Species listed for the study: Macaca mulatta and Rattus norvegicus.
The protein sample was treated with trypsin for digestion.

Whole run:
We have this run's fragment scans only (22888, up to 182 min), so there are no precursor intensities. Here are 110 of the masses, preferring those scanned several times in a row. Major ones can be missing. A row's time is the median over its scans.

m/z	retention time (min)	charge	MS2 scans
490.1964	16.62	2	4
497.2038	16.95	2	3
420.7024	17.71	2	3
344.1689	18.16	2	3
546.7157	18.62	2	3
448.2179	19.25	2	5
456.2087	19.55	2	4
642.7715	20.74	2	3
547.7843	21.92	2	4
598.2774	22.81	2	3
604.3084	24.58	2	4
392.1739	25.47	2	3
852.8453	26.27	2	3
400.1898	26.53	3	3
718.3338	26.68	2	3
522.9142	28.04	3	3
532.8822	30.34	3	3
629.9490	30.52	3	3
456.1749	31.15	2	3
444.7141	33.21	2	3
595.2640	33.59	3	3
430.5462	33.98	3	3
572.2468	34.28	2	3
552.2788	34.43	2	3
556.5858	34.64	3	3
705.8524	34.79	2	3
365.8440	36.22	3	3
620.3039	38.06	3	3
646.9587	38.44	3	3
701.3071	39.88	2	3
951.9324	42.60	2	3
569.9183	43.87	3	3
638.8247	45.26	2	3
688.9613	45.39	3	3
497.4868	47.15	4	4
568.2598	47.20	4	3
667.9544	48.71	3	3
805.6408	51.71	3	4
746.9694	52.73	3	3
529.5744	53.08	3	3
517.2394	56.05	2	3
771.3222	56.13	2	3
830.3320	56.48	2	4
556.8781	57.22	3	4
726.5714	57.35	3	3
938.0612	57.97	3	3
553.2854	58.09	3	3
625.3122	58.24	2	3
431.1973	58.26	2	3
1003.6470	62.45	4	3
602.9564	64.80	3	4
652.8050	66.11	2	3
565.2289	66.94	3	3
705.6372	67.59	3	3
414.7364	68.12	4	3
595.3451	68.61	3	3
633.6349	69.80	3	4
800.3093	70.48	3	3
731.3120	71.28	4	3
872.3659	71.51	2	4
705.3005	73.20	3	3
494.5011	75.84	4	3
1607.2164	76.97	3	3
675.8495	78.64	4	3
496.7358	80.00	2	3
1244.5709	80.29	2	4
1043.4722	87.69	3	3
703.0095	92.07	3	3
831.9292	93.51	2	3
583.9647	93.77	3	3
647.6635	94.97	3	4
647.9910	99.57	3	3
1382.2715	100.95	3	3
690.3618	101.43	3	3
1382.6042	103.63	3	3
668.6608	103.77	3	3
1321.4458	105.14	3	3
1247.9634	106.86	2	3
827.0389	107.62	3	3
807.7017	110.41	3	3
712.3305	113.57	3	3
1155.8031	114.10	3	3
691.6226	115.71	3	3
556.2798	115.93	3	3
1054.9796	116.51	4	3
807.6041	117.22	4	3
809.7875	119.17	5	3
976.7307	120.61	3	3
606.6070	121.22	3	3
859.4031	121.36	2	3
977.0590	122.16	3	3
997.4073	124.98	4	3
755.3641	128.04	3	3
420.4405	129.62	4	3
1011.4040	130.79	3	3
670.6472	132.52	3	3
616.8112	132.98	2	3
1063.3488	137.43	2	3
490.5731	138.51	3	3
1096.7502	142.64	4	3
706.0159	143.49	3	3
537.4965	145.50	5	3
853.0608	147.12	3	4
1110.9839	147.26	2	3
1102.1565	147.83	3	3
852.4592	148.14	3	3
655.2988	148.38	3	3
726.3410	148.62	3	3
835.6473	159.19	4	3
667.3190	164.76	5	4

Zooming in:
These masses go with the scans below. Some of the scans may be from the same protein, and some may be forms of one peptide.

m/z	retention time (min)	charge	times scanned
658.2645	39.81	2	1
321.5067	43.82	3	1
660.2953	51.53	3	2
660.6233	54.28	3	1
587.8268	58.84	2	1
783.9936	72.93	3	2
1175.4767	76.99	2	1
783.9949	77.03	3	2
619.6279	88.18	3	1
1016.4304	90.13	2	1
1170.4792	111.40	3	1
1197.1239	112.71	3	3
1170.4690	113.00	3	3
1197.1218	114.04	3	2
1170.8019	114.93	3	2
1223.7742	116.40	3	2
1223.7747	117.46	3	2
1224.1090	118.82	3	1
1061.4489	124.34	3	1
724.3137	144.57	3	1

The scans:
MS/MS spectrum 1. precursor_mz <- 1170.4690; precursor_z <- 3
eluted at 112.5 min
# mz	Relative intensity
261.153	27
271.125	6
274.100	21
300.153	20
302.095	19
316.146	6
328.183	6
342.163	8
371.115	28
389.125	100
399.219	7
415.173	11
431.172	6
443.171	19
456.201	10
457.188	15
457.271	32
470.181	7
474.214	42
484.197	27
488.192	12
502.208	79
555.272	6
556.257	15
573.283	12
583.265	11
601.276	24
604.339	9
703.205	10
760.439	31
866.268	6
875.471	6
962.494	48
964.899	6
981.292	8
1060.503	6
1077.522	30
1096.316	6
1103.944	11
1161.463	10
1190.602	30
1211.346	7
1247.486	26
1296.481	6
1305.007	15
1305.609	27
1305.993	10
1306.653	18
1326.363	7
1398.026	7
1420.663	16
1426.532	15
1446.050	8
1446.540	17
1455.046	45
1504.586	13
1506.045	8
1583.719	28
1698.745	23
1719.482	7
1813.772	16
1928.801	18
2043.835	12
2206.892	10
Likeliest peptide: SDADLVGGGEDGDDYDDDDYDDIDSDRFPVNK, 99%
From: Receptor-type tyrosine-protein phosphatase zeta (Ptprz1, Q62656, Rattus norvegicus)
Fragment annotation:
261.153: y(2)
274.100: b(3)
300.153: int(ADL)
302.095: int(DAD)
316.146: int(IDS)
328.183: int(DLV)
371.115: b(4)-H2O
389.125: b(4)
399.219: int(ADLV)
431.172: int(DIDS)
457.271: y(4)
474.214: a(5)
484.197: b(5)-H2O
502.208: b(5)
573.283: a(6)
583.265: b(6)-H2O
601.276: b(6)
604.339: y(5)
760.439: y(6)
875.471: y(7)
962.494: y(8)
964.899: y(16) 2+
1060.503: y(9)-NH3
1077.522: y(9)
1103.944: y(18) 2+
1161.463: y(19) 2+
1190.602: y(10)
1247.486: y(21) 2+
1296.481: y(22)-NH3 2+
1305.007: y(22) 2+
1398.026: y(24) 2+
1420.663: y(12)
1426.532: y(25) 2+
1446.050: y(26)-H2O 2+
1446.540: y(26)-NH3 2+
1455.046: y(26) 2+
1504.586: y(27) 2+
1583.719: y(13)
1698.745: y(14)
1813.772: y(15)
1928.801: y(16)
2043.835: y(17)
2206.892: y(18)

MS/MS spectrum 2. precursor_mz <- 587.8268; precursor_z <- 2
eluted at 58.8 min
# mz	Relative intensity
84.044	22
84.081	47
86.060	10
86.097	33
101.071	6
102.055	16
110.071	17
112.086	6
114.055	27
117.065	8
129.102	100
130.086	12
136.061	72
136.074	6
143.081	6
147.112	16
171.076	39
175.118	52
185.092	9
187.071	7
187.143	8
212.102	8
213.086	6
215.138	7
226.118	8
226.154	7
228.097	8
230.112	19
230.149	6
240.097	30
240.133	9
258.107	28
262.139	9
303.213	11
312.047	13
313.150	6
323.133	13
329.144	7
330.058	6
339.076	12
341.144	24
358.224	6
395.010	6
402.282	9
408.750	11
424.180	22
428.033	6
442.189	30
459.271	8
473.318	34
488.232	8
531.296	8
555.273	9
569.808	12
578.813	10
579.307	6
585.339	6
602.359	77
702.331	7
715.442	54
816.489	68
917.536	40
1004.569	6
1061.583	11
Likeliest peptide: (ac)-AGSTTIEAVKR, 99%
From: Tropomyosin alpha-3 chain (Tpm3, Q63610, Rattus norvegicus)
Fragment annotation:
84.044: imm E-H2O
84.081: imm K-NH3
86.060: a(1)
86.097: imm L/I
102.055: imm E
112.086: imm R-NH3
114.055: b(1)
143.081: a(2)
171.076: b(2)
175.118: y(1)
187.143: int(TI-CO)
215.138: int(TI)
230.112: a(3)
240.097: b(3)-H2O
258.107: b(3)
303.213: y(2)
341.144: b(4)-H2O
358.224: y(6) 2+
402.282: y(3)
408.750: y(7) 2+
442.189: b(5)-H2O
459.271: y(8) 2+
473.318: y(4)
531.296: y(10) 2+
555.273: b(6)-H2O
578.813: parent-H2O 2+
579.307: parent-NH3 2+
585.339: y(5)-NH3
602.359: y(5)
702.331: b(7)
715.442: y(6)
816.489: y(7)
917.536: y(8)
1004.569: y(9)
1061.583: y(10)

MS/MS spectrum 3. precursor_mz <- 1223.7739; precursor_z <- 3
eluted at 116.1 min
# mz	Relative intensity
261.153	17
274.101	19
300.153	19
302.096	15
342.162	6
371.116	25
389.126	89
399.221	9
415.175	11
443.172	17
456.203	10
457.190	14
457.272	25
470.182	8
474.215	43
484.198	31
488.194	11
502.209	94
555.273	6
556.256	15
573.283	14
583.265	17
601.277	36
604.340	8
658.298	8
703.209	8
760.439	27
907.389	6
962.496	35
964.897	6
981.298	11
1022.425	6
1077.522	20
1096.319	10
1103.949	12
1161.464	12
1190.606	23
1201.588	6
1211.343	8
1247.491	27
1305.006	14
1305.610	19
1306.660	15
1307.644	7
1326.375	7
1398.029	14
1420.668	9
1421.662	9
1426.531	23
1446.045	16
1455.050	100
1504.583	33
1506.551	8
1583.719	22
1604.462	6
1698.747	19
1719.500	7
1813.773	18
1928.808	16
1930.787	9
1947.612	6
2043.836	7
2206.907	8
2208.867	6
Compared with scan 1, this peptide measures about 159.91 Da heavier. Recurring here: that scan's y(10), y(12), y(13), y(14), y(15), y(16), y(16) 2+ and y(17).
Likeliest peptide: S(ph)DADLVGGGEDGDDY(ph)DDDDYDDIDSDRFPVNK, 95%
From: Receptor-type tyrosine-protein phosphatase zeta (Ptprz1, Q62656, Rattus norvegicus)
Fragment annotation:
261.153: y(2)
300.153: int(ADL)
302.096: int(DAD)
371.116: b(4)-H3PO4
399.221: int(ADLV)
457.272: y(4)
484.198: b(5)-H3PO4
583.265: b(6)-H3PO4
604.340: y(5)
760.439: y(6)
907.389: y(15) 2+
962.496: y(8)
964.897: y(16) 2+
1022.425: y(17) 2+
1077.522: y(9)
1190.606: y(10)
1420.668: y(12)
1421.662: y(12) isotope
1583.719: y(13)
1698.747: y(14)
1813.773: y(15)
1928.808: y(16)
2043.836: y(17)

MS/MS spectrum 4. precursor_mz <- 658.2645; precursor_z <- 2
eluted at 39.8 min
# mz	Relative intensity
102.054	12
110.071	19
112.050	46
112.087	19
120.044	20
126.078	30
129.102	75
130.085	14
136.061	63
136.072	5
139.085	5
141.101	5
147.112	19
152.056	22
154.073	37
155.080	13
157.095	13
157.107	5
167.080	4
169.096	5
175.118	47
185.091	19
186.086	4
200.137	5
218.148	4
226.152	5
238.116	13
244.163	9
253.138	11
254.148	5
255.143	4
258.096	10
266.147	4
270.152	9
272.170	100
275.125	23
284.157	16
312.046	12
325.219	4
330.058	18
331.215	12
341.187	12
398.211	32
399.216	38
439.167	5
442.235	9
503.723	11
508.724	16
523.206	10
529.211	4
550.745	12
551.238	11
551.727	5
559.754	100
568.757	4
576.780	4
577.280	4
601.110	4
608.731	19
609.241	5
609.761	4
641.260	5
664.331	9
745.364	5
Likeliest peptide: none found

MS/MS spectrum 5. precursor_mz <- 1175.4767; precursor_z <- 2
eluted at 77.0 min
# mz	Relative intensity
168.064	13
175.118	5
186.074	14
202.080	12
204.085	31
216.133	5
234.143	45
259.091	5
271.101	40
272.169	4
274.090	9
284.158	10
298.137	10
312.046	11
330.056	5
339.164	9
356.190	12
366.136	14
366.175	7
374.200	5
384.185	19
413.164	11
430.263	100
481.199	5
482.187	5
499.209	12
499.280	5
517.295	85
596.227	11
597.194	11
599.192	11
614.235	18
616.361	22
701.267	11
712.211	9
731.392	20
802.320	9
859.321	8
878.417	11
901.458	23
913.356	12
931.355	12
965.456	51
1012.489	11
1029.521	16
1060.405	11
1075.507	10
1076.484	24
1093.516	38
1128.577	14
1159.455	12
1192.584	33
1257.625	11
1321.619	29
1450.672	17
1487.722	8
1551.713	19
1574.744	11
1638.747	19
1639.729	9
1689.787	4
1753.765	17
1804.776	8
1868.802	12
Likeliest peptide: SNS(ph)LDDSTEEVQSM(ox)DVSPVSK, 85%
From: MAP7 domain containing 2 (MAP7D2, A0A1D5Q3T0, Macaca mulatta)
Fragment annotation:
202.080: b(2)
216.133: y(2)-H2O
234.143: y(2)
259.091: int(EE)
271.101: b(3)-H3PO4
284.158: int(VSP)
384.185: b(4)-H3PO4
430.263: y(4)
499.209: b(5)-H3PO4
499.280: y(5)-H2O
517.295: y(5)
597.194: b(5)
614.235: b(6)-H3PO4
616.361: y(6)
701.267: b(7)-H3PO4
712.211: b(6)
731.392: y(7)
802.320: b(8)-H3PO4
878.417: y(8)
901.458: y(9)-CH4SO
931.355: b(9)-H3PO4
965.456: y(9)
1029.521: y(10)-CH4SO
1060.405: b(10)-H3PO4
1075.507: y(10)-H2O
1076.484: y(10)-NH3
1093.516: y(10)
1128.577: y(11)-CH4SO
1159.455: b(11)-H3PO4
1192.584: y(11)
1257.625: y(12)-CH4SO
1321.619: y(12)
1450.672: y(13)
1487.722: y(14)-CH4SO
1551.713: y(14)
1574.744: y(15)-CH4SO
1638.747: y(15)
1753.765: y(16)
1868.802: y(17)

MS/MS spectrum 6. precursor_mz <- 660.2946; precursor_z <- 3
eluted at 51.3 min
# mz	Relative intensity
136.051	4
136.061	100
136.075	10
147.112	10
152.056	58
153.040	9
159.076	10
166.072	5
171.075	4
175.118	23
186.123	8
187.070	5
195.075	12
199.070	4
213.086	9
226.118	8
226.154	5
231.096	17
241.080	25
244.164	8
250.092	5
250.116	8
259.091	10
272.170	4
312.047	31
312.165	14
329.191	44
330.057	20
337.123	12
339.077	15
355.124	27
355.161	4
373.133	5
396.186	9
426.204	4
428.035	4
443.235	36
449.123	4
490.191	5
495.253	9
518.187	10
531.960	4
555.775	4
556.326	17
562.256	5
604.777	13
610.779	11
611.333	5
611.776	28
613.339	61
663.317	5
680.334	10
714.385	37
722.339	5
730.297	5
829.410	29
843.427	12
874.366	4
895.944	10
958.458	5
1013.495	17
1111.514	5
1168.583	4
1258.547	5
Likeliest peptide: EENYGKGNEEDTGLNPGR, 99%
From: Receptor-type tyrosine-protein phosphatase zeta (Ptprz1, Q62656, Rattus norvegicus)
Fragment annotation:
136.075: imm Y
159.076: int(TG)
175.118: y(1)
186.123: int(GK)
231.096: a(2)
241.080: b(2)-H2O
259.091: b(2)
312.165: y(3)-NH3
329.191: y(3)
355.124: b(3)-H2O
373.133: b(3)
426.204: y(4)-NH3
443.235: y(4)
518.187: b(4)-H2O
613.339: y(6)
714.385: y(7)
722.339: y(14) 2+
829.410: y(8)
874.366: b(16) 2+
958.458: y(9)
1258.547: y(12)

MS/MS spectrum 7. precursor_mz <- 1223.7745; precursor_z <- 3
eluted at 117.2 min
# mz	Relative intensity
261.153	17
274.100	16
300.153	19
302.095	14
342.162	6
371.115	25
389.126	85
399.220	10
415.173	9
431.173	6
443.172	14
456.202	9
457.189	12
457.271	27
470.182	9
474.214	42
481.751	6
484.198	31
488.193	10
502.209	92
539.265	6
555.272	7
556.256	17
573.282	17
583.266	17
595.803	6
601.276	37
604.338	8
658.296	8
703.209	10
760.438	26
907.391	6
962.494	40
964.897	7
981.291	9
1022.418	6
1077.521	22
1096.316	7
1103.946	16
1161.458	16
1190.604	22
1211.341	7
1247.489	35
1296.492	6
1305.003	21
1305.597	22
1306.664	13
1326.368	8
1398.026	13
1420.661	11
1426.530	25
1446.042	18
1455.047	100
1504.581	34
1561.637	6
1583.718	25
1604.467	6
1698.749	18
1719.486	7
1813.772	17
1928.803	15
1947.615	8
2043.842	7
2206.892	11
The same precursor as scan 3. Shared peaks include scan 3's y(13), y(14), y(15), y(15) 2+, y(16), y(16) 2+, y(17) and y(17) 2+.
Likeliest peptide: S(ph)DADLVGGGEDGDDY(ph)DDDDYDDIDSDRFPVNK, 95%
From: Receptor-type tyrosine-protein phosphatase zeta (Ptprz1, Q62656, Rattus norvegicus)
Fragment annotation:
261.153: y(2)
300.153: int(ADL)
302.095: int(DAD)
371.115: b(4)-H3PO4
399.220: int(ADLV)
431.173: int(DIDS)
457.271: y(4)
481.751: y(8) 2+
484.198: b(5)-H3PO4
539.265: y(9) 2+
583.266: b(6)-H3PO4
595.803: y(10) 2+
604.338: y(5)
760.438: y(6)
907.391: y(15) 2+
962.494: y(8)
964.897: y(16) 2+
1022.418: y(17) 2+
1077.521: y(9)
1190.604: y(10)
1420.661: y(12)
1583.718: y(13)
1698.749: y(14)
1813.772: y(15)
1928.803: y(16)
2043.842: y(17)

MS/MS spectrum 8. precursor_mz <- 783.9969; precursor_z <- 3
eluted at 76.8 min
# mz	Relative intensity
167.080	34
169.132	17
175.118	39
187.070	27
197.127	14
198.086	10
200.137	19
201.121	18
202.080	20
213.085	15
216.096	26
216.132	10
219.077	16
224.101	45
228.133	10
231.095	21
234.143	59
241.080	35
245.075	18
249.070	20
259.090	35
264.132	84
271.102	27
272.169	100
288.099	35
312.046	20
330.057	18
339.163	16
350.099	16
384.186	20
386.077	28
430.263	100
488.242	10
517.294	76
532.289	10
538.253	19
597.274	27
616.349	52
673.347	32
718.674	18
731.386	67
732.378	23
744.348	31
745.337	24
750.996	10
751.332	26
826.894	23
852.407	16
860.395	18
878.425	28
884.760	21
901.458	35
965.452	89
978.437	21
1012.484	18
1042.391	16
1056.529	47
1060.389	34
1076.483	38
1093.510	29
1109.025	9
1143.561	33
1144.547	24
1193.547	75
Same neutral mass as scan 5, at another charge and at about the same time. Shared peaks include that scan's b(2), y(2), y(4), y(5), y(7), y(8), y(9) and y(10).
Likeliest peptide: SNS(ph)LDDSTEEVQSM(ox)DVSPVSK, 50%; SNSLDDS(ph)TEEVQSM(ox)DVSPVSK, 25%; SNSLDDST(ph)EEVQSM(ox)DVSPVSK, 15%; S(ph)NSLDDSTEEVQSM(ox)DVSPVSK, 10%
The site of the modification is ambiguous.
From: MAP7 domain containing 2 (MAP7D2, A0A1D5Q3T0, Macaca mulatta)
Fragment annotation (best match):
202.080: b(2)
216.132: y(2)-H2O
234.143: y(2)
271.102: b(3)-H3PO4
350.099: int(SM(ox)D)
384.186: b(4)-H3PO4
430.263: y(4)
517.294: y(5)
538.253: y(10)-H2O 2+
731.386: y(7)
751.332: parent-H3PO4 3+
878.425: y(8)
901.458: y(9)-CH4SO
965.452: y(9)
1060.389: b(10)-H3PO4
1076.483: y(10)-NH3
1093.510: y(10)

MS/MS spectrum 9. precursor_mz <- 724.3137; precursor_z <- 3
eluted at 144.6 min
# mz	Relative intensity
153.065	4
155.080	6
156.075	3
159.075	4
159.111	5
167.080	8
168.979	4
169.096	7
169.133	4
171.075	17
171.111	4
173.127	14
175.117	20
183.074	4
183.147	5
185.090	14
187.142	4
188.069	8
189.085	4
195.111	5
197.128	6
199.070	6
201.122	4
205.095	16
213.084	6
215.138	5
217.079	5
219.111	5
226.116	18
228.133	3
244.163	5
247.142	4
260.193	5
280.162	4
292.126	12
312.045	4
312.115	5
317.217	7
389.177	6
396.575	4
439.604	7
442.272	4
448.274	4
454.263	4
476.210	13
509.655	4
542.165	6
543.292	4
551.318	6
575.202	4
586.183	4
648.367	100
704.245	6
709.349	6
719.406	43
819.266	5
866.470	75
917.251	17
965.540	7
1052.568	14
Likeliest peptide: FDS(ph)NEEDTTSVFAPSFGLK, 98%
From: DNA topoisomerase 2 (Top2b, A0A8I5Y7L4, Rattus norvegicus)
Fragment annotation:
159.111: y(3) 2+
167.080: int(PS-H2O)
169.096: int(AP)
171.075: int(TS-H2O)
171.111: int(GL)
185.090: int(PS)
189.085: int(TS)
199.070: int(DT-H2O)
205.095: int(FG)
217.079: int(DT)
219.111: int(FA)
247.142: int(VF)
260.193: y(2)
292.126: int(SFG)
317.217: y(3)
389.177: int(PSFG)
551.318: y(5)
575.202: b(5)-H3PO4
648.367: y(6)
704.245: b(6)-H3PO4
719.406: y(7)
819.266: b(7)-H3PO4
866.470: y(8)
917.251: b(7)
965.540: y(9)
1052.568: y(10)

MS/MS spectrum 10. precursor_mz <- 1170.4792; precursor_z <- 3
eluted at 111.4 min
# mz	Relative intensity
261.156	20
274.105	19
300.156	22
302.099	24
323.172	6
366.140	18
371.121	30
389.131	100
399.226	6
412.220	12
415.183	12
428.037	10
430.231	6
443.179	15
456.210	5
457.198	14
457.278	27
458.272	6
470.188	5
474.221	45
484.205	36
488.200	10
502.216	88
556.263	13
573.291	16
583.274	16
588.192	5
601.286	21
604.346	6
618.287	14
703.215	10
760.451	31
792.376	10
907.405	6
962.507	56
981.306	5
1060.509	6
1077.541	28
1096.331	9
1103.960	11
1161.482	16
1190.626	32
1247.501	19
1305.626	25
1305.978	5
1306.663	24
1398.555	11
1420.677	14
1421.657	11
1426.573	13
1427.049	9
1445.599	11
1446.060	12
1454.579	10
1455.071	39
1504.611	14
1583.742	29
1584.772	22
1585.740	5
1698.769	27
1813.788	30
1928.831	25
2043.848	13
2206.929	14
Same precursor as scan 1. The peaks in common include that scan's y(16), y(17), y(18), y(18) 2+, y(19) 2+, y(21) 2+, y(26) 2+ and y(27) 2+.
Likeliest peptide: SDADLVGGGEDGDDYDDDDYDDIDSDRFPVNK, 90%
From: Receptor-type tyrosine-protein phosphatase zeta (Ptprz1, Q62656, Rattus norvegicus)
Fragment annotation:
261.156: y(2)
274.105: b(3)
300.156: int(ADL)
302.099: int(DAD)
371.121: b(4)-H2O
389.131: b(4)
399.226: int(ADLV)
415.183: int(DADL)
457.278: y(4)
474.221: a(5)
484.205: b(5)-H2O
502.216: b(5)
573.291: a(6)
583.274: b(6)-H2O
601.286: b(6)
604.346: y(5)
760.451: y(6)
792.376: y(13) 2+
907.405: y(15) 2+
962.507: y(8)
1060.509: y(9)-NH3
1077.541: y(9)
1103.960: y(18) 2+
1161.482: y(19) 2+
1190.626: y(10)
1247.501: y(21) 2+
1420.677: y(12)
1426.573: y(25) 2+
1446.060: y(26)-H2O 2+
1455.071: y(26) 2+
1504.611: y(27) 2+
1583.742: y(13)
1698.769: y(14)
1813.788: y(15)
1928.831: y(16)
2043.848: y(17)
2206.929: y(18)

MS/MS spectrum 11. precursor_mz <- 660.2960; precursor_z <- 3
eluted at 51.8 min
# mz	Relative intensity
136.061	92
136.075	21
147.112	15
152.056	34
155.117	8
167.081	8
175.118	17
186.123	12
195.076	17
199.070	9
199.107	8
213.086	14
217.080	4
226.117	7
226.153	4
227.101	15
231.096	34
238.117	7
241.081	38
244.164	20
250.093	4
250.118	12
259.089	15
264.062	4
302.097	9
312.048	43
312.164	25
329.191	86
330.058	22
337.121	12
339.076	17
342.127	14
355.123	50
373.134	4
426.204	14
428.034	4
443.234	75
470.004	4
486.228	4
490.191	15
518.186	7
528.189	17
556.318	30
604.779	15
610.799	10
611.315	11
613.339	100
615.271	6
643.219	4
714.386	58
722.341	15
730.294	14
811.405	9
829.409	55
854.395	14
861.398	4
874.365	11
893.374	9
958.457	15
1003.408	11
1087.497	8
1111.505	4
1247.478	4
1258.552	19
Same precursor as scan 6. Recurring here: that scan's y(3), y(4), y(6), y(7), y(8), y(9), y(12) and y(14) 2+.
Likeliest peptide: EENYGKGNEEDTGLNPGR, 99%
From: Receptor-type tyrosine-protein phosphatase zeta (Ptprz1, Q62656, Rattus norvegicus)
Fragment annotation:
136.075: imm Y
175.118: y(1)
186.123: int(GK)
199.070: int(DT-H2O)
217.080: int(DT)
231.096: a(2)
241.081: b(2)-H2O
259.089: b(2)
312.164: y(3)-NH3
329.191: y(3)
355.123: b(3)-H2O
373.134: b(3)
426.204: y(4)-NH3
443.234: y(4)
518.186: b(4)-H2O
556.318: y(5)
613.339: y(6)
714.386: y(7)
722.341: y(14) 2+
811.405: y(8)-H2O
829.409: y(8)
874.365: b(16) 2+
958.457: y(9)
1003.408: b(9)-H2O
1087.497: y(10)
1247.478: b(11)-H2O
1258.552: y(12)

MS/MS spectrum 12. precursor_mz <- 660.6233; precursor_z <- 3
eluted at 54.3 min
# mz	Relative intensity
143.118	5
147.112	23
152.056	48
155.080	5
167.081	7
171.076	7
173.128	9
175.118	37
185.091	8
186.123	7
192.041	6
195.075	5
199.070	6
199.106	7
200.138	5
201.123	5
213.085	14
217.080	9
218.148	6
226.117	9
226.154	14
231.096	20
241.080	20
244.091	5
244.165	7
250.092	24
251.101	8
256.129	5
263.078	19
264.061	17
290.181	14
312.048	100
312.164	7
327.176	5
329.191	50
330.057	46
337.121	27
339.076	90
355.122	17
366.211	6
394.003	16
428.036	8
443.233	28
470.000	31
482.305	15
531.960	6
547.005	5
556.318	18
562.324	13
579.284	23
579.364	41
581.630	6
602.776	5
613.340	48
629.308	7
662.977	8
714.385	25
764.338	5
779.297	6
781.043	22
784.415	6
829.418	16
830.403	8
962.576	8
Likeliest peptide: EEDYGKGNEEDTGLNPGR, 90%
From: Receptor-type tyrosine-protein phosphatase zeta (Ptprz1, Q62656, Rattus norvegicus) (or a close relative)
Fragment annotation:
175.118: y(1)
231.096: a(2)
241.080: b(2)-H2O
312.164: y(3)-NH3
329.191: y(3)
443.233: y(4)
556.318: y(5)
613.340: y(6)
714.385: y(7)
829.418: y(8)

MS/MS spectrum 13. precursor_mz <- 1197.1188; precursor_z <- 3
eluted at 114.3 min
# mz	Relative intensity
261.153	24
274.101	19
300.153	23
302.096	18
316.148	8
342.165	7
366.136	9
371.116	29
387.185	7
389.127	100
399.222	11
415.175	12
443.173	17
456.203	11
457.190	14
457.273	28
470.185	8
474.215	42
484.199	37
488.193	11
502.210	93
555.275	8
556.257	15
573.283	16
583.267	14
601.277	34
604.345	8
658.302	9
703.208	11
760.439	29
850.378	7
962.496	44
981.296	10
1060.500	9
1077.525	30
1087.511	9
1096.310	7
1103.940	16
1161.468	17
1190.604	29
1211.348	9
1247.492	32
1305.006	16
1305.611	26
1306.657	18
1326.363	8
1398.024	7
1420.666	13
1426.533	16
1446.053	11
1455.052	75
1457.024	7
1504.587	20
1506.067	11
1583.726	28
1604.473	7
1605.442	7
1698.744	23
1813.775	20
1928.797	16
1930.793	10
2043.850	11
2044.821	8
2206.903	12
Compared with scan 3, the neutral mass is about 79.97 Da lighter. Shared peaks include scan 3's y(9), y(10), y(12), y(13), y(14), y(15), y(16) and y(17).
Likeliest peptide: S(ph)DADLVGGGEDGDDYDDDDYDDIDSDRFPVNK, 99%
From: Receptor-type tyrosine-protein phosphatase zeta (Ptprz1, Q62656, Rattus norvegicus)
Fragment annotation:
261.153: y(2)
300.153: int(ADL)
302.096: int(DAD)
316.148: int(IDS)
371.116: b(4)-H3PO4
399.222: int(ADLV)
457.273: y(4)
484.199: b(5)-H3PO4
583.267: b(6)-H3PO4
604.345: y(5)
760.439: y(6)
962.496: y(8)
1060.500: y(9)-NH3
1077.525: y(9)
1103.940: y(18) 2+
1161.468: y(19) 2+
1190.604: y(10)
1247.492: y(21) 2+
1305.006: y(22) 2+
1305.611: y(11)
1398.024: y(24) 2+
1420.666: y(12)
1426.533: y(25) 2+
1446.053: y(26)-H2O 2+
1455.052: y(26) 2+
1504.587: y(27) 2+
1583.726: y(13)
1698.744: y(14)
1813.775: y(15)
1928.797: y(16)
2043.850: y(17)
2206.903: y(18)

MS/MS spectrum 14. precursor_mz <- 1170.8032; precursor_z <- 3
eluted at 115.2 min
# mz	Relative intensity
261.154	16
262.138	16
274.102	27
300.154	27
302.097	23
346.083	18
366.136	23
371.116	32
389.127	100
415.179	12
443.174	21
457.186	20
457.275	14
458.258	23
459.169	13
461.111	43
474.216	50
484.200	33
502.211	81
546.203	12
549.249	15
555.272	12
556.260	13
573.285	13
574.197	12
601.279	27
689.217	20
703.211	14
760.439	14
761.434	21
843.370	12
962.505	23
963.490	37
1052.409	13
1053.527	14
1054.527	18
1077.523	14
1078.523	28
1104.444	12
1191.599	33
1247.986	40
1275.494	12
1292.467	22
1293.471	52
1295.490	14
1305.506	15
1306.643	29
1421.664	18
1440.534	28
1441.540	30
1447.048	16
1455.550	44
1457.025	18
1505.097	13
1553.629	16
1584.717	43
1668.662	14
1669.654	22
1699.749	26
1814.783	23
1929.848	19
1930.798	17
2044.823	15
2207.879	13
Relative to scan 10, this peptide measures about 0.97 Da heavier. Recurring here: that scan's b(3), b(4), b(5) and b(6). Shifted by that mass: that scan's y(4) to 458.258, y(6) to 761.434, y(8) to 963.490, y(9) to 1078.523, y(10) to 1191.599.
Likeliest peptide: SDADLVGGGEDGDDYDDDDYDDIDSDRFPVN(deam)K, 85%
From: Receptor-type tyrosine-protein phosphatase zeta (Ptprz1, Q62656, Rattus norvegicus)
Fragment annotation:
262.138: y(2)
274.102: b(3)
300.154: int(ADL)
302.097: int(DAD)
371.116: b(4)-H2O
389.127: b(4)
415.179: int(DADL)
458.258: y(4)
459.169: int(DDID)
461.111: int(DDDD)
474.216: a(5)
484.200: b(5)-H2O
502.211: b(5)
573.285: a(6)
601.279: b(6)
761.434: y(6)
963.490: y(8)
1078.523: y(9)
1104.444: y(18) 2+
1191.599: y(10)
1247.986: y(21) 2+
1305.506: y(22) 2+
1306.643: y(11)
1421.664: y(12)
1447.048: y(26)-NH3 2+
1455.550: y(26) 2+
1505.097: y(27) 2+
1584.717: y(13)
1699.749: y(14)
1814.783: y(15)
2044.823: y(17)
2207.879: y(18)

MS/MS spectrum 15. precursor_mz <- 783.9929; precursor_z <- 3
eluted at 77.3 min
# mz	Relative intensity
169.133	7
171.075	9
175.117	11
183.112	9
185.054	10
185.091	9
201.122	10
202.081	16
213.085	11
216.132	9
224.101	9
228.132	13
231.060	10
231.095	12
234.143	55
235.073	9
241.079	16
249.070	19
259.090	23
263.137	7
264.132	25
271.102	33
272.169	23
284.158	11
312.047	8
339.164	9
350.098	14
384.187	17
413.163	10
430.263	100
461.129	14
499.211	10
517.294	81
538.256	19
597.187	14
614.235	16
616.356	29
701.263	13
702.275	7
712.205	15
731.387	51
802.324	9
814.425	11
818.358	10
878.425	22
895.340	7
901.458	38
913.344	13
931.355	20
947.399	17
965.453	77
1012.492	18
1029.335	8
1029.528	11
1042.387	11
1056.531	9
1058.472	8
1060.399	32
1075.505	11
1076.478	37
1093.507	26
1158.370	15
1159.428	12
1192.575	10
Same neutral mass as scan 5, at another charge and at about the same time. Recurring here: scan 5's y(4), y(5), y(6), y(7), y(8), y(9), y(10) and y(11).
Likeliest peptide: SNS(ph)LDDSTEEVQSM(ox)DVSPVSK, 95%
From: MAP7 domain containing 2 (MAP7D2, A0A1D5Q3T0, Macaca mulatta)
Fragment annotation:
185.054: b(2)-NH3
185.091: int(SP)
202.081: b(2)
213.085: int(TE-H2O)
216.132: y(2)-H2O
228.132: int(VQ)
231.060: int(DD)
231.095: int(TE)
234.143: y(2)
235.073: int(SM(ox))
241.079: int(EE-H2O)
259.090: int(EE)
271.102: b(3)-H3PO4
284.158: int(VSP)
350.098: int(SM(ox)D)
384.187: b(4)-H3PO4
430.263: y(4)
499.211: b(5)-H3PO4
517.294: y(5)
538.256: y(10)-H2O 2+
597.187: b(5)
614.235: b(6)-H3PO4
616.356: y(6)
701.263: b(7)-H3PO4
712.205: b(6)
731.387: y(7)
814.425: y(8)-CH4SO
878.425: y(8)
901.458: y(9)-CH4SO
931.355: b(9)-H3PO4
965.453: y(9)
1029.335: b(9)
1060.399: b(10)-H3PO4
1075.505: y(10)-H2O
1076.478: y(10)-NH3
1093.507: y(10)
1158.370: b(10)
1192.575: y(11)

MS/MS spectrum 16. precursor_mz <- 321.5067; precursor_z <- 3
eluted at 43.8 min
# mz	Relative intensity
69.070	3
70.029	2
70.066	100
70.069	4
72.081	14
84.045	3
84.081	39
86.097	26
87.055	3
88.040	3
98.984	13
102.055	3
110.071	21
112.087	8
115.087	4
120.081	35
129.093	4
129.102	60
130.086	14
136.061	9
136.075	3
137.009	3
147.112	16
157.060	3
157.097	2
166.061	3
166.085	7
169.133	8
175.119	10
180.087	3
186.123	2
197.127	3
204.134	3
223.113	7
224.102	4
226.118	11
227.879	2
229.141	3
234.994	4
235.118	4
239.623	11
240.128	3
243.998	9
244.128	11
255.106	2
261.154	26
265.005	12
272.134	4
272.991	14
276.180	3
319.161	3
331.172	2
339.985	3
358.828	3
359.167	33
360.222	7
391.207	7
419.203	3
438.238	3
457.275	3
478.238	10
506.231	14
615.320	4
Likeliest peptide: SDRFPVNK, 99%
From: Receptor-type tyrosine-protein phosphatase zeta (Ptprz1, Q62656, Rattus norvegicus)
Fragment annotation:
70.066: imm P
72.081: imm V
84.081: imm K-NH3
87.055: imm N
88.040: imm D
112.087: imm R-NH3
120.081: imm F
129.102: y(1)-H2O
130.086: y(1)-NH3
147.112: y(1)
169.133: int(PV-CO)
180.087: b(3) 2+
197.127: int(PV)
229.141: y(4) 2+
244.128: y(2)-NH3
261.154: y(2)
272.134: int(DR)
331.172: a(3)
359.167: b(3)
360.222: y(3)
419.203: int(DRF)
438.238: y(7) 2+
457.275: y(4)
478.238: a(4)
506.231: b(4)

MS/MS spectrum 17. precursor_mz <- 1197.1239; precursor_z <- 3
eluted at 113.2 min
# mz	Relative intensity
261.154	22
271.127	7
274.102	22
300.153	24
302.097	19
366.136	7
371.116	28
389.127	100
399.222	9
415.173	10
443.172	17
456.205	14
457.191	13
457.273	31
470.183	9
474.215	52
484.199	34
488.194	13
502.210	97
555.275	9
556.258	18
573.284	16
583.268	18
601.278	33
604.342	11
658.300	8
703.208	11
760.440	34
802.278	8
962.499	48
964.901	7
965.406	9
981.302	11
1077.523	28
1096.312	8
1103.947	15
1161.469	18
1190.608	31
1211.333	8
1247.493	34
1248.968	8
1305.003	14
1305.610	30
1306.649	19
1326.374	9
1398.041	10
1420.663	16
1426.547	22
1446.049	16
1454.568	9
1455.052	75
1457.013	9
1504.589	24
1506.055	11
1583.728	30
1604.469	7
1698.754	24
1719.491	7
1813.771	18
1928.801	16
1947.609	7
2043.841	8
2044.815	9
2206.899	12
The same precursor as scan 13. The peaks in common include that scan's y(18) 2+, y(19) 2+, y(21) 2+, y(22) 2+, y(24) 2+, y(25) 2+, y(26) 2+ and y(27) 2+.
Likeliest peptide: S(ph)DADLVGGGEDGDDYDDDDYDDIDSDRFPVNK, 99%
From: Receptor-type tyrosine-protein phosphatase zeta (Ptprz1, Q62656, Rattus norvegicus)
Fragment annotation:
261.154: y(2)
300.153: int(ADL)
302.097: int(DAD)
371.116: b(4)-H3PO4
399.222: int(ADLV)
457.273: y(4)
484.199: b(5)-H3PO4
583.268: b(6)-H3PO4
604.342: y(5)
760.440: y(6)
962.499: y(8)
964.901: y(16) 2+
965.406: y(16) 2+ isotope
1077.523: y(9)
1103.947: y(18) 2+
1161.469: y(19) 2+
1190.608: y(10)
1247.493: y(21) 2+
1305.003: y(22) 2+
1398.041: y(24) 2+
1420.663: y(12)
1426.547: y(25) 2+
1446.049: y(26)-H2O 2+
1455.052: y(26) 2+
1504.589: y(27) 2+
1583.728: y(13)
1698.754: y(14)
1813.771: y(15)
1928.801: y(16)
2043.841: y(17)
2206.899: y(18)

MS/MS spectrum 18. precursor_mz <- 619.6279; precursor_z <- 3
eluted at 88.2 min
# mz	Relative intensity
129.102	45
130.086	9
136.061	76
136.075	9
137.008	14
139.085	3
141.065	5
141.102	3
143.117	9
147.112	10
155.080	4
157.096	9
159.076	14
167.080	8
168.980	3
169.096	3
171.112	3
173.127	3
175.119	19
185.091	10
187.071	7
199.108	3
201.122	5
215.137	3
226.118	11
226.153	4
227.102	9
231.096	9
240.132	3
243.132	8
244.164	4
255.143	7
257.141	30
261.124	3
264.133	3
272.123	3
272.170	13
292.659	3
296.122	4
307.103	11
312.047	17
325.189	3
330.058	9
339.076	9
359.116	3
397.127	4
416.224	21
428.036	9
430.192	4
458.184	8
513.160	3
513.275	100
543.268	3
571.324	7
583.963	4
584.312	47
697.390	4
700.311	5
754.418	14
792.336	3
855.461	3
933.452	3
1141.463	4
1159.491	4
Likeliest peptide: DADGVLEADDTGIAPGSPR at M+1, 99%
From: Receptor-type tyrosine-protein phosphatase zeta (Ptprz1, Q62656, Rattus norvegicus)
Fragment annotation:
129.102: int(GV-CO)
141.102: int(AP-CO)
143.117: int(GI-CO)
155.080: int(PG)
157.096: int(GV)
159.076: a(2)
167.080: int(SP-H2O)
169.096: int(AP)
171.112: int(GI)
175.119: y(1)
185.091: int(SP)
187.071: b(2)
215.137: int(LE-CO)
226.118: int(APG)
243.132: int(LE)
255.143: y(2)-NH3
257.141: y(5) 2+
272.123: int(DGV)
272.170: y(2)
292.659: y(6) 2+
359.116: b(4)
416.224: y(4)
430.192: a(5)
458.184: b(5)
513.275: y(5)
543.268: y(11) 2+
584.312: y(6)
697.390: y(7)
700.311: b(7)
754.418: y(8)
855.461: y(9)
1141.463: b(12)-H2O

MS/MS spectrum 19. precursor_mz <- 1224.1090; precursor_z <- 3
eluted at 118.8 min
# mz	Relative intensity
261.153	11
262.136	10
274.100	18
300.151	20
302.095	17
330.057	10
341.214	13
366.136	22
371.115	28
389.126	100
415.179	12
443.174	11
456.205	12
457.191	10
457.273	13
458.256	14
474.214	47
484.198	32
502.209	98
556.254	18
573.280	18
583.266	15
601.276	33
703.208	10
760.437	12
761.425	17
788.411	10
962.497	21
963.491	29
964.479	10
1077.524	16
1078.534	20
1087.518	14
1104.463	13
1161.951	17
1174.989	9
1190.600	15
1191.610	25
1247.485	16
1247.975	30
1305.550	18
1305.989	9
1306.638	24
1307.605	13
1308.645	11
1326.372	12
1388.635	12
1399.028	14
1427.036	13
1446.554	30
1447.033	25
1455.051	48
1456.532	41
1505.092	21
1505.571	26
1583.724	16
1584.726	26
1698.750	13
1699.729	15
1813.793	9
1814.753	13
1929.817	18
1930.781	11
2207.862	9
Likeliest peptide: SDADLVGGGEDGDDY(ph)DDDDY(ph)DDIDSDRFPVNK at M+1, 90%
From: Receptor-type tyrosine-protein phosphatase zeta (Ptprz1, Q62656, Rattus norvegicus)
Fragment annotation:
261.153: y(2)
274.100: b(3)
300.151: int(ADL)
302.095: int(DAD)
371.115: b(4)-H2O
389.126: b(4)
415.179: int(DADL)
457.273: y(4)
474.214: a(5)
484.198: b(5)-H2O
502.209: b(5)
573.280: a(6)
583.266: b(6)-H2O
601.276: b(6)
760.437: y(6)
962.497: y(8)
1077.524: y(9)
1078.534: y(9) isotope
1190.600: y(10)
1191.610: y(10) isotope

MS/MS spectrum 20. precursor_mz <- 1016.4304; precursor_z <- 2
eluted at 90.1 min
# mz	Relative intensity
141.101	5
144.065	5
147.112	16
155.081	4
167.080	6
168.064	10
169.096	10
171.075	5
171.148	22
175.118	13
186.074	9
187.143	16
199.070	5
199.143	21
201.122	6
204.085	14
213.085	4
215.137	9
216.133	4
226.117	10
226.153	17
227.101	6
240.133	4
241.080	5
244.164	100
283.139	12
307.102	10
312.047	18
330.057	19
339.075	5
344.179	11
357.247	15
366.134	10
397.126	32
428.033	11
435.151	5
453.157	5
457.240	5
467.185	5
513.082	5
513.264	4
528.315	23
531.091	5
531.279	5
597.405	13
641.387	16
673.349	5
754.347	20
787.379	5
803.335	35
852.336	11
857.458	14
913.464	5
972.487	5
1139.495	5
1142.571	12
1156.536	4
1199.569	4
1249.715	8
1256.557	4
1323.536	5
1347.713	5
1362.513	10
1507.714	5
Likeliest peptide: VVEPANS(ph)DS(ph)DSELGNIPK at M+1, 98%
From: DNA topoisomerase 2 (Top2b, A0A8I5Y7L4, Rattus norvegicus)
Fragment annotation:
141.101: int(PA-CO)
147.112: y(1)
169.096: int(PA)
171.148: a(2)
199.143: b(2)
226.153: y(2)-H2O
227.101: int(EP)
244.164: y(2)
283.139: int(PAN)
357.247: y(3)
528.315: y(5)
641.387: y(6)
803.335: y(15)-H3PO4 2+
852.336: y(15) 2+
857.458: y(8)
972.487: y(9)
1139.495: y(10)
1156.536: y(11)-H3PO4
1323.536: y(12)-H3PO4

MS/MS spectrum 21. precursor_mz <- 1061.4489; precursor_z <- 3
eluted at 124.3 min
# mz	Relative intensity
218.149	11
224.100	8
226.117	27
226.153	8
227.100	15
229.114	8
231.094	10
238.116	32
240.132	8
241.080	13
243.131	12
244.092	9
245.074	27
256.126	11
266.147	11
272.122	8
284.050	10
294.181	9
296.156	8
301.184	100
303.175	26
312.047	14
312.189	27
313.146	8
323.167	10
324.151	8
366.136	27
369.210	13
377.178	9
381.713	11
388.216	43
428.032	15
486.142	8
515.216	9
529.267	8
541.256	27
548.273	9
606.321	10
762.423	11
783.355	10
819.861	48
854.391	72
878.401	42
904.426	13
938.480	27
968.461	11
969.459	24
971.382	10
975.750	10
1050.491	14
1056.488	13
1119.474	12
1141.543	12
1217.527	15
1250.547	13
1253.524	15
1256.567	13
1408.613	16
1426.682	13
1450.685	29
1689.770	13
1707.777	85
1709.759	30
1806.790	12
Likeliest peptide: ASPITNDGEDEFVPS(ph)DGIDKDEYAFSPGK at M+2, 90%
From: DNA topoisomerase 2 (Top2b, A0A8I5Y7L4, Rattus norvegicus)
Fragment annotation:
238.116: b(3)-H2O
256.126: b(3)
294.181: int(PIT-H2O)
301.184: y(3)
312.189: int(PIT)
369.210: b(4)
388.216: y(4)
541.256: int(PITND)
606.321: y(6)
854.391: y(16)-H3PO4 2+
1141.543: y(10)
1256.567: y(11)
1426.682: y(13)
1707.777: y(16)-H3PO4

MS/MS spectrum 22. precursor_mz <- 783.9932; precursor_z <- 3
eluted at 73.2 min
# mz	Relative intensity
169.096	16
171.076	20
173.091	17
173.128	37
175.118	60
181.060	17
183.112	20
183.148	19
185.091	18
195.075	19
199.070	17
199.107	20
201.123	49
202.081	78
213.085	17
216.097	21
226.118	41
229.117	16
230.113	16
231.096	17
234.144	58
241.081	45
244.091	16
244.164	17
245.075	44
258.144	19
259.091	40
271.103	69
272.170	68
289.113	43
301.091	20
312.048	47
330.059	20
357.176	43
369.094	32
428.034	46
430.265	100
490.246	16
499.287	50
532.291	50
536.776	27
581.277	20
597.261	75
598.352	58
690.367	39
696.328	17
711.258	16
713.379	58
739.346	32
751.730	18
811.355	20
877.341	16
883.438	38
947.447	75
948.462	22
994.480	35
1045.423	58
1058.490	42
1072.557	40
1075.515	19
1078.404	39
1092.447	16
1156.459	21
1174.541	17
Same precursor as scan 15, but 4 min earlier. A modification may sit on another residue here, which would move the fragments between the two sites. Shared peaks include that scan's b(2), y(2) and y(4).
Likeliest peptide: SNSLDDSTEEVQSM(ox)DVS(ph)PVSK, 99%
From: MAP7 domain containing 2 (MAP7D2, A0A1D5Q3T0, Macaca mulatta)
Fragment annotation:
202.081: b(2)
234.144: y(2)
271.103: b(3)-H2O
289.113: b(3)
357.176: int(EVQ)
430.265: y(4)
499.287: y(5)-H3PO4
597.261: y(5)
598.352: y(6)-H3PO4
696.328: y(6)
713.379: y(7)-H3PO4
811.355: y(7)
947.447: y(9)-H3PO4
1045.423: y(9)
1078.404: b(10)
1156.459: y(10)-NH3

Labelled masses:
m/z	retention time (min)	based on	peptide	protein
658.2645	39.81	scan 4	unlabelled	-
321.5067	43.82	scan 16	SDRFPVNK	Ptprz1
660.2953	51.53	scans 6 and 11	EENYGKGNEEDTGLNPGR	Ptprz1
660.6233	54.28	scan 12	EEDYGKGNEEDTGLNPGR	Ptprz1 (or a close relative)
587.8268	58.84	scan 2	(ac)-AGSTTIEAVKR	Tpm3
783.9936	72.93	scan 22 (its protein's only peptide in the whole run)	SNSLDDSTEEVQSM(ox)DVS(ph)PVSK	MAP7D2 (rests on one peptide)
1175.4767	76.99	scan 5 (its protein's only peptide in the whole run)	SNS(ph)LDDSTEEVQSM(ox)DVSPVSK	MAP7D2 (rests on one peptide)
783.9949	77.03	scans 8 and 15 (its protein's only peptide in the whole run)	SNS(ph)LDDSTEEVQSM(ox)DVSPVSK	MAP7D2 (rests on one peptide)
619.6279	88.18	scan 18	DADGVLEADDTGIAPGSPR at M+1	Ptprz1
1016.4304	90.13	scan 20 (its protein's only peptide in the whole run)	VVEPANS(ph)DS(ph)DSELGNIPK at M+1	Top2b (rests on one peptide)
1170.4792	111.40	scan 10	SDADLVGGGEDGDDYDDDDYDDIDSDRFPVNK	Ptprz1
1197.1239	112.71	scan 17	S(ph)DADLVGGGEDGDDYDDDDYDDIDSDRFPVNK	Ptprz1
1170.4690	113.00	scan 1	SDADLVGGGEDGDDYDDDDYDDIDSDRFPVNK	Ptprz1
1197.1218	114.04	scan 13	S(ph)DADLVGGGEDGDDYDDDDYDDIDSDRFPVNK	Ptprz1
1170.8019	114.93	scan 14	SDADLVGGGEDGDDYDDDDYDDIDSDRFPVN(deam)K	Ptprz1
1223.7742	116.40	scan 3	S(ph)DADLVGGGEDGDDY(ph)DDDDYDDIDSDRFPVNK	Ptprz1
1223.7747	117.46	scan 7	S(ph)DADLVGGGEDGDDY(ph)DDDDYDDIDSDRFPVNK	Ptprz1
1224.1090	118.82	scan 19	SDADLVGGGEDGDDY(ph)DDDDY(ph)DDIDSDRFPVNK at M+1	Ptprz1
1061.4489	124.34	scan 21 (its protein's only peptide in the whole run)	ASPITNDGEDEFVPS(ph)DGIDKDEYAFSPGK at M+2	Top2b (rests on one peptide)
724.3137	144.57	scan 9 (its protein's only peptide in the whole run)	FDS(ph)NEEDTTSVFAPSFGLK	Top2b (rests on one peptide)

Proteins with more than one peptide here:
- Scans 1, 3, 6, 7, 10, 11, 12, 13, 14, 16, 17, 18 and 19: 5 peptides of Receptor-type tyrosine-protein phosphatase zeta (Ptprz1, Q62656, Rattus norvegicus). These scans cover residues 430-447, 1416-1447 and 1578-1596 of its 2316 residues. 1 of the peptides could also come from a close relative.
- Scans 9, 20 and 21: 3 peptides of DNA topoisomerase 2 (Top2b, A0A8I5Y7L4, Rattus norvegicus). These scans cover residues 1386-1414, 1451-1469 and 1504-1521 of its 1614 residues.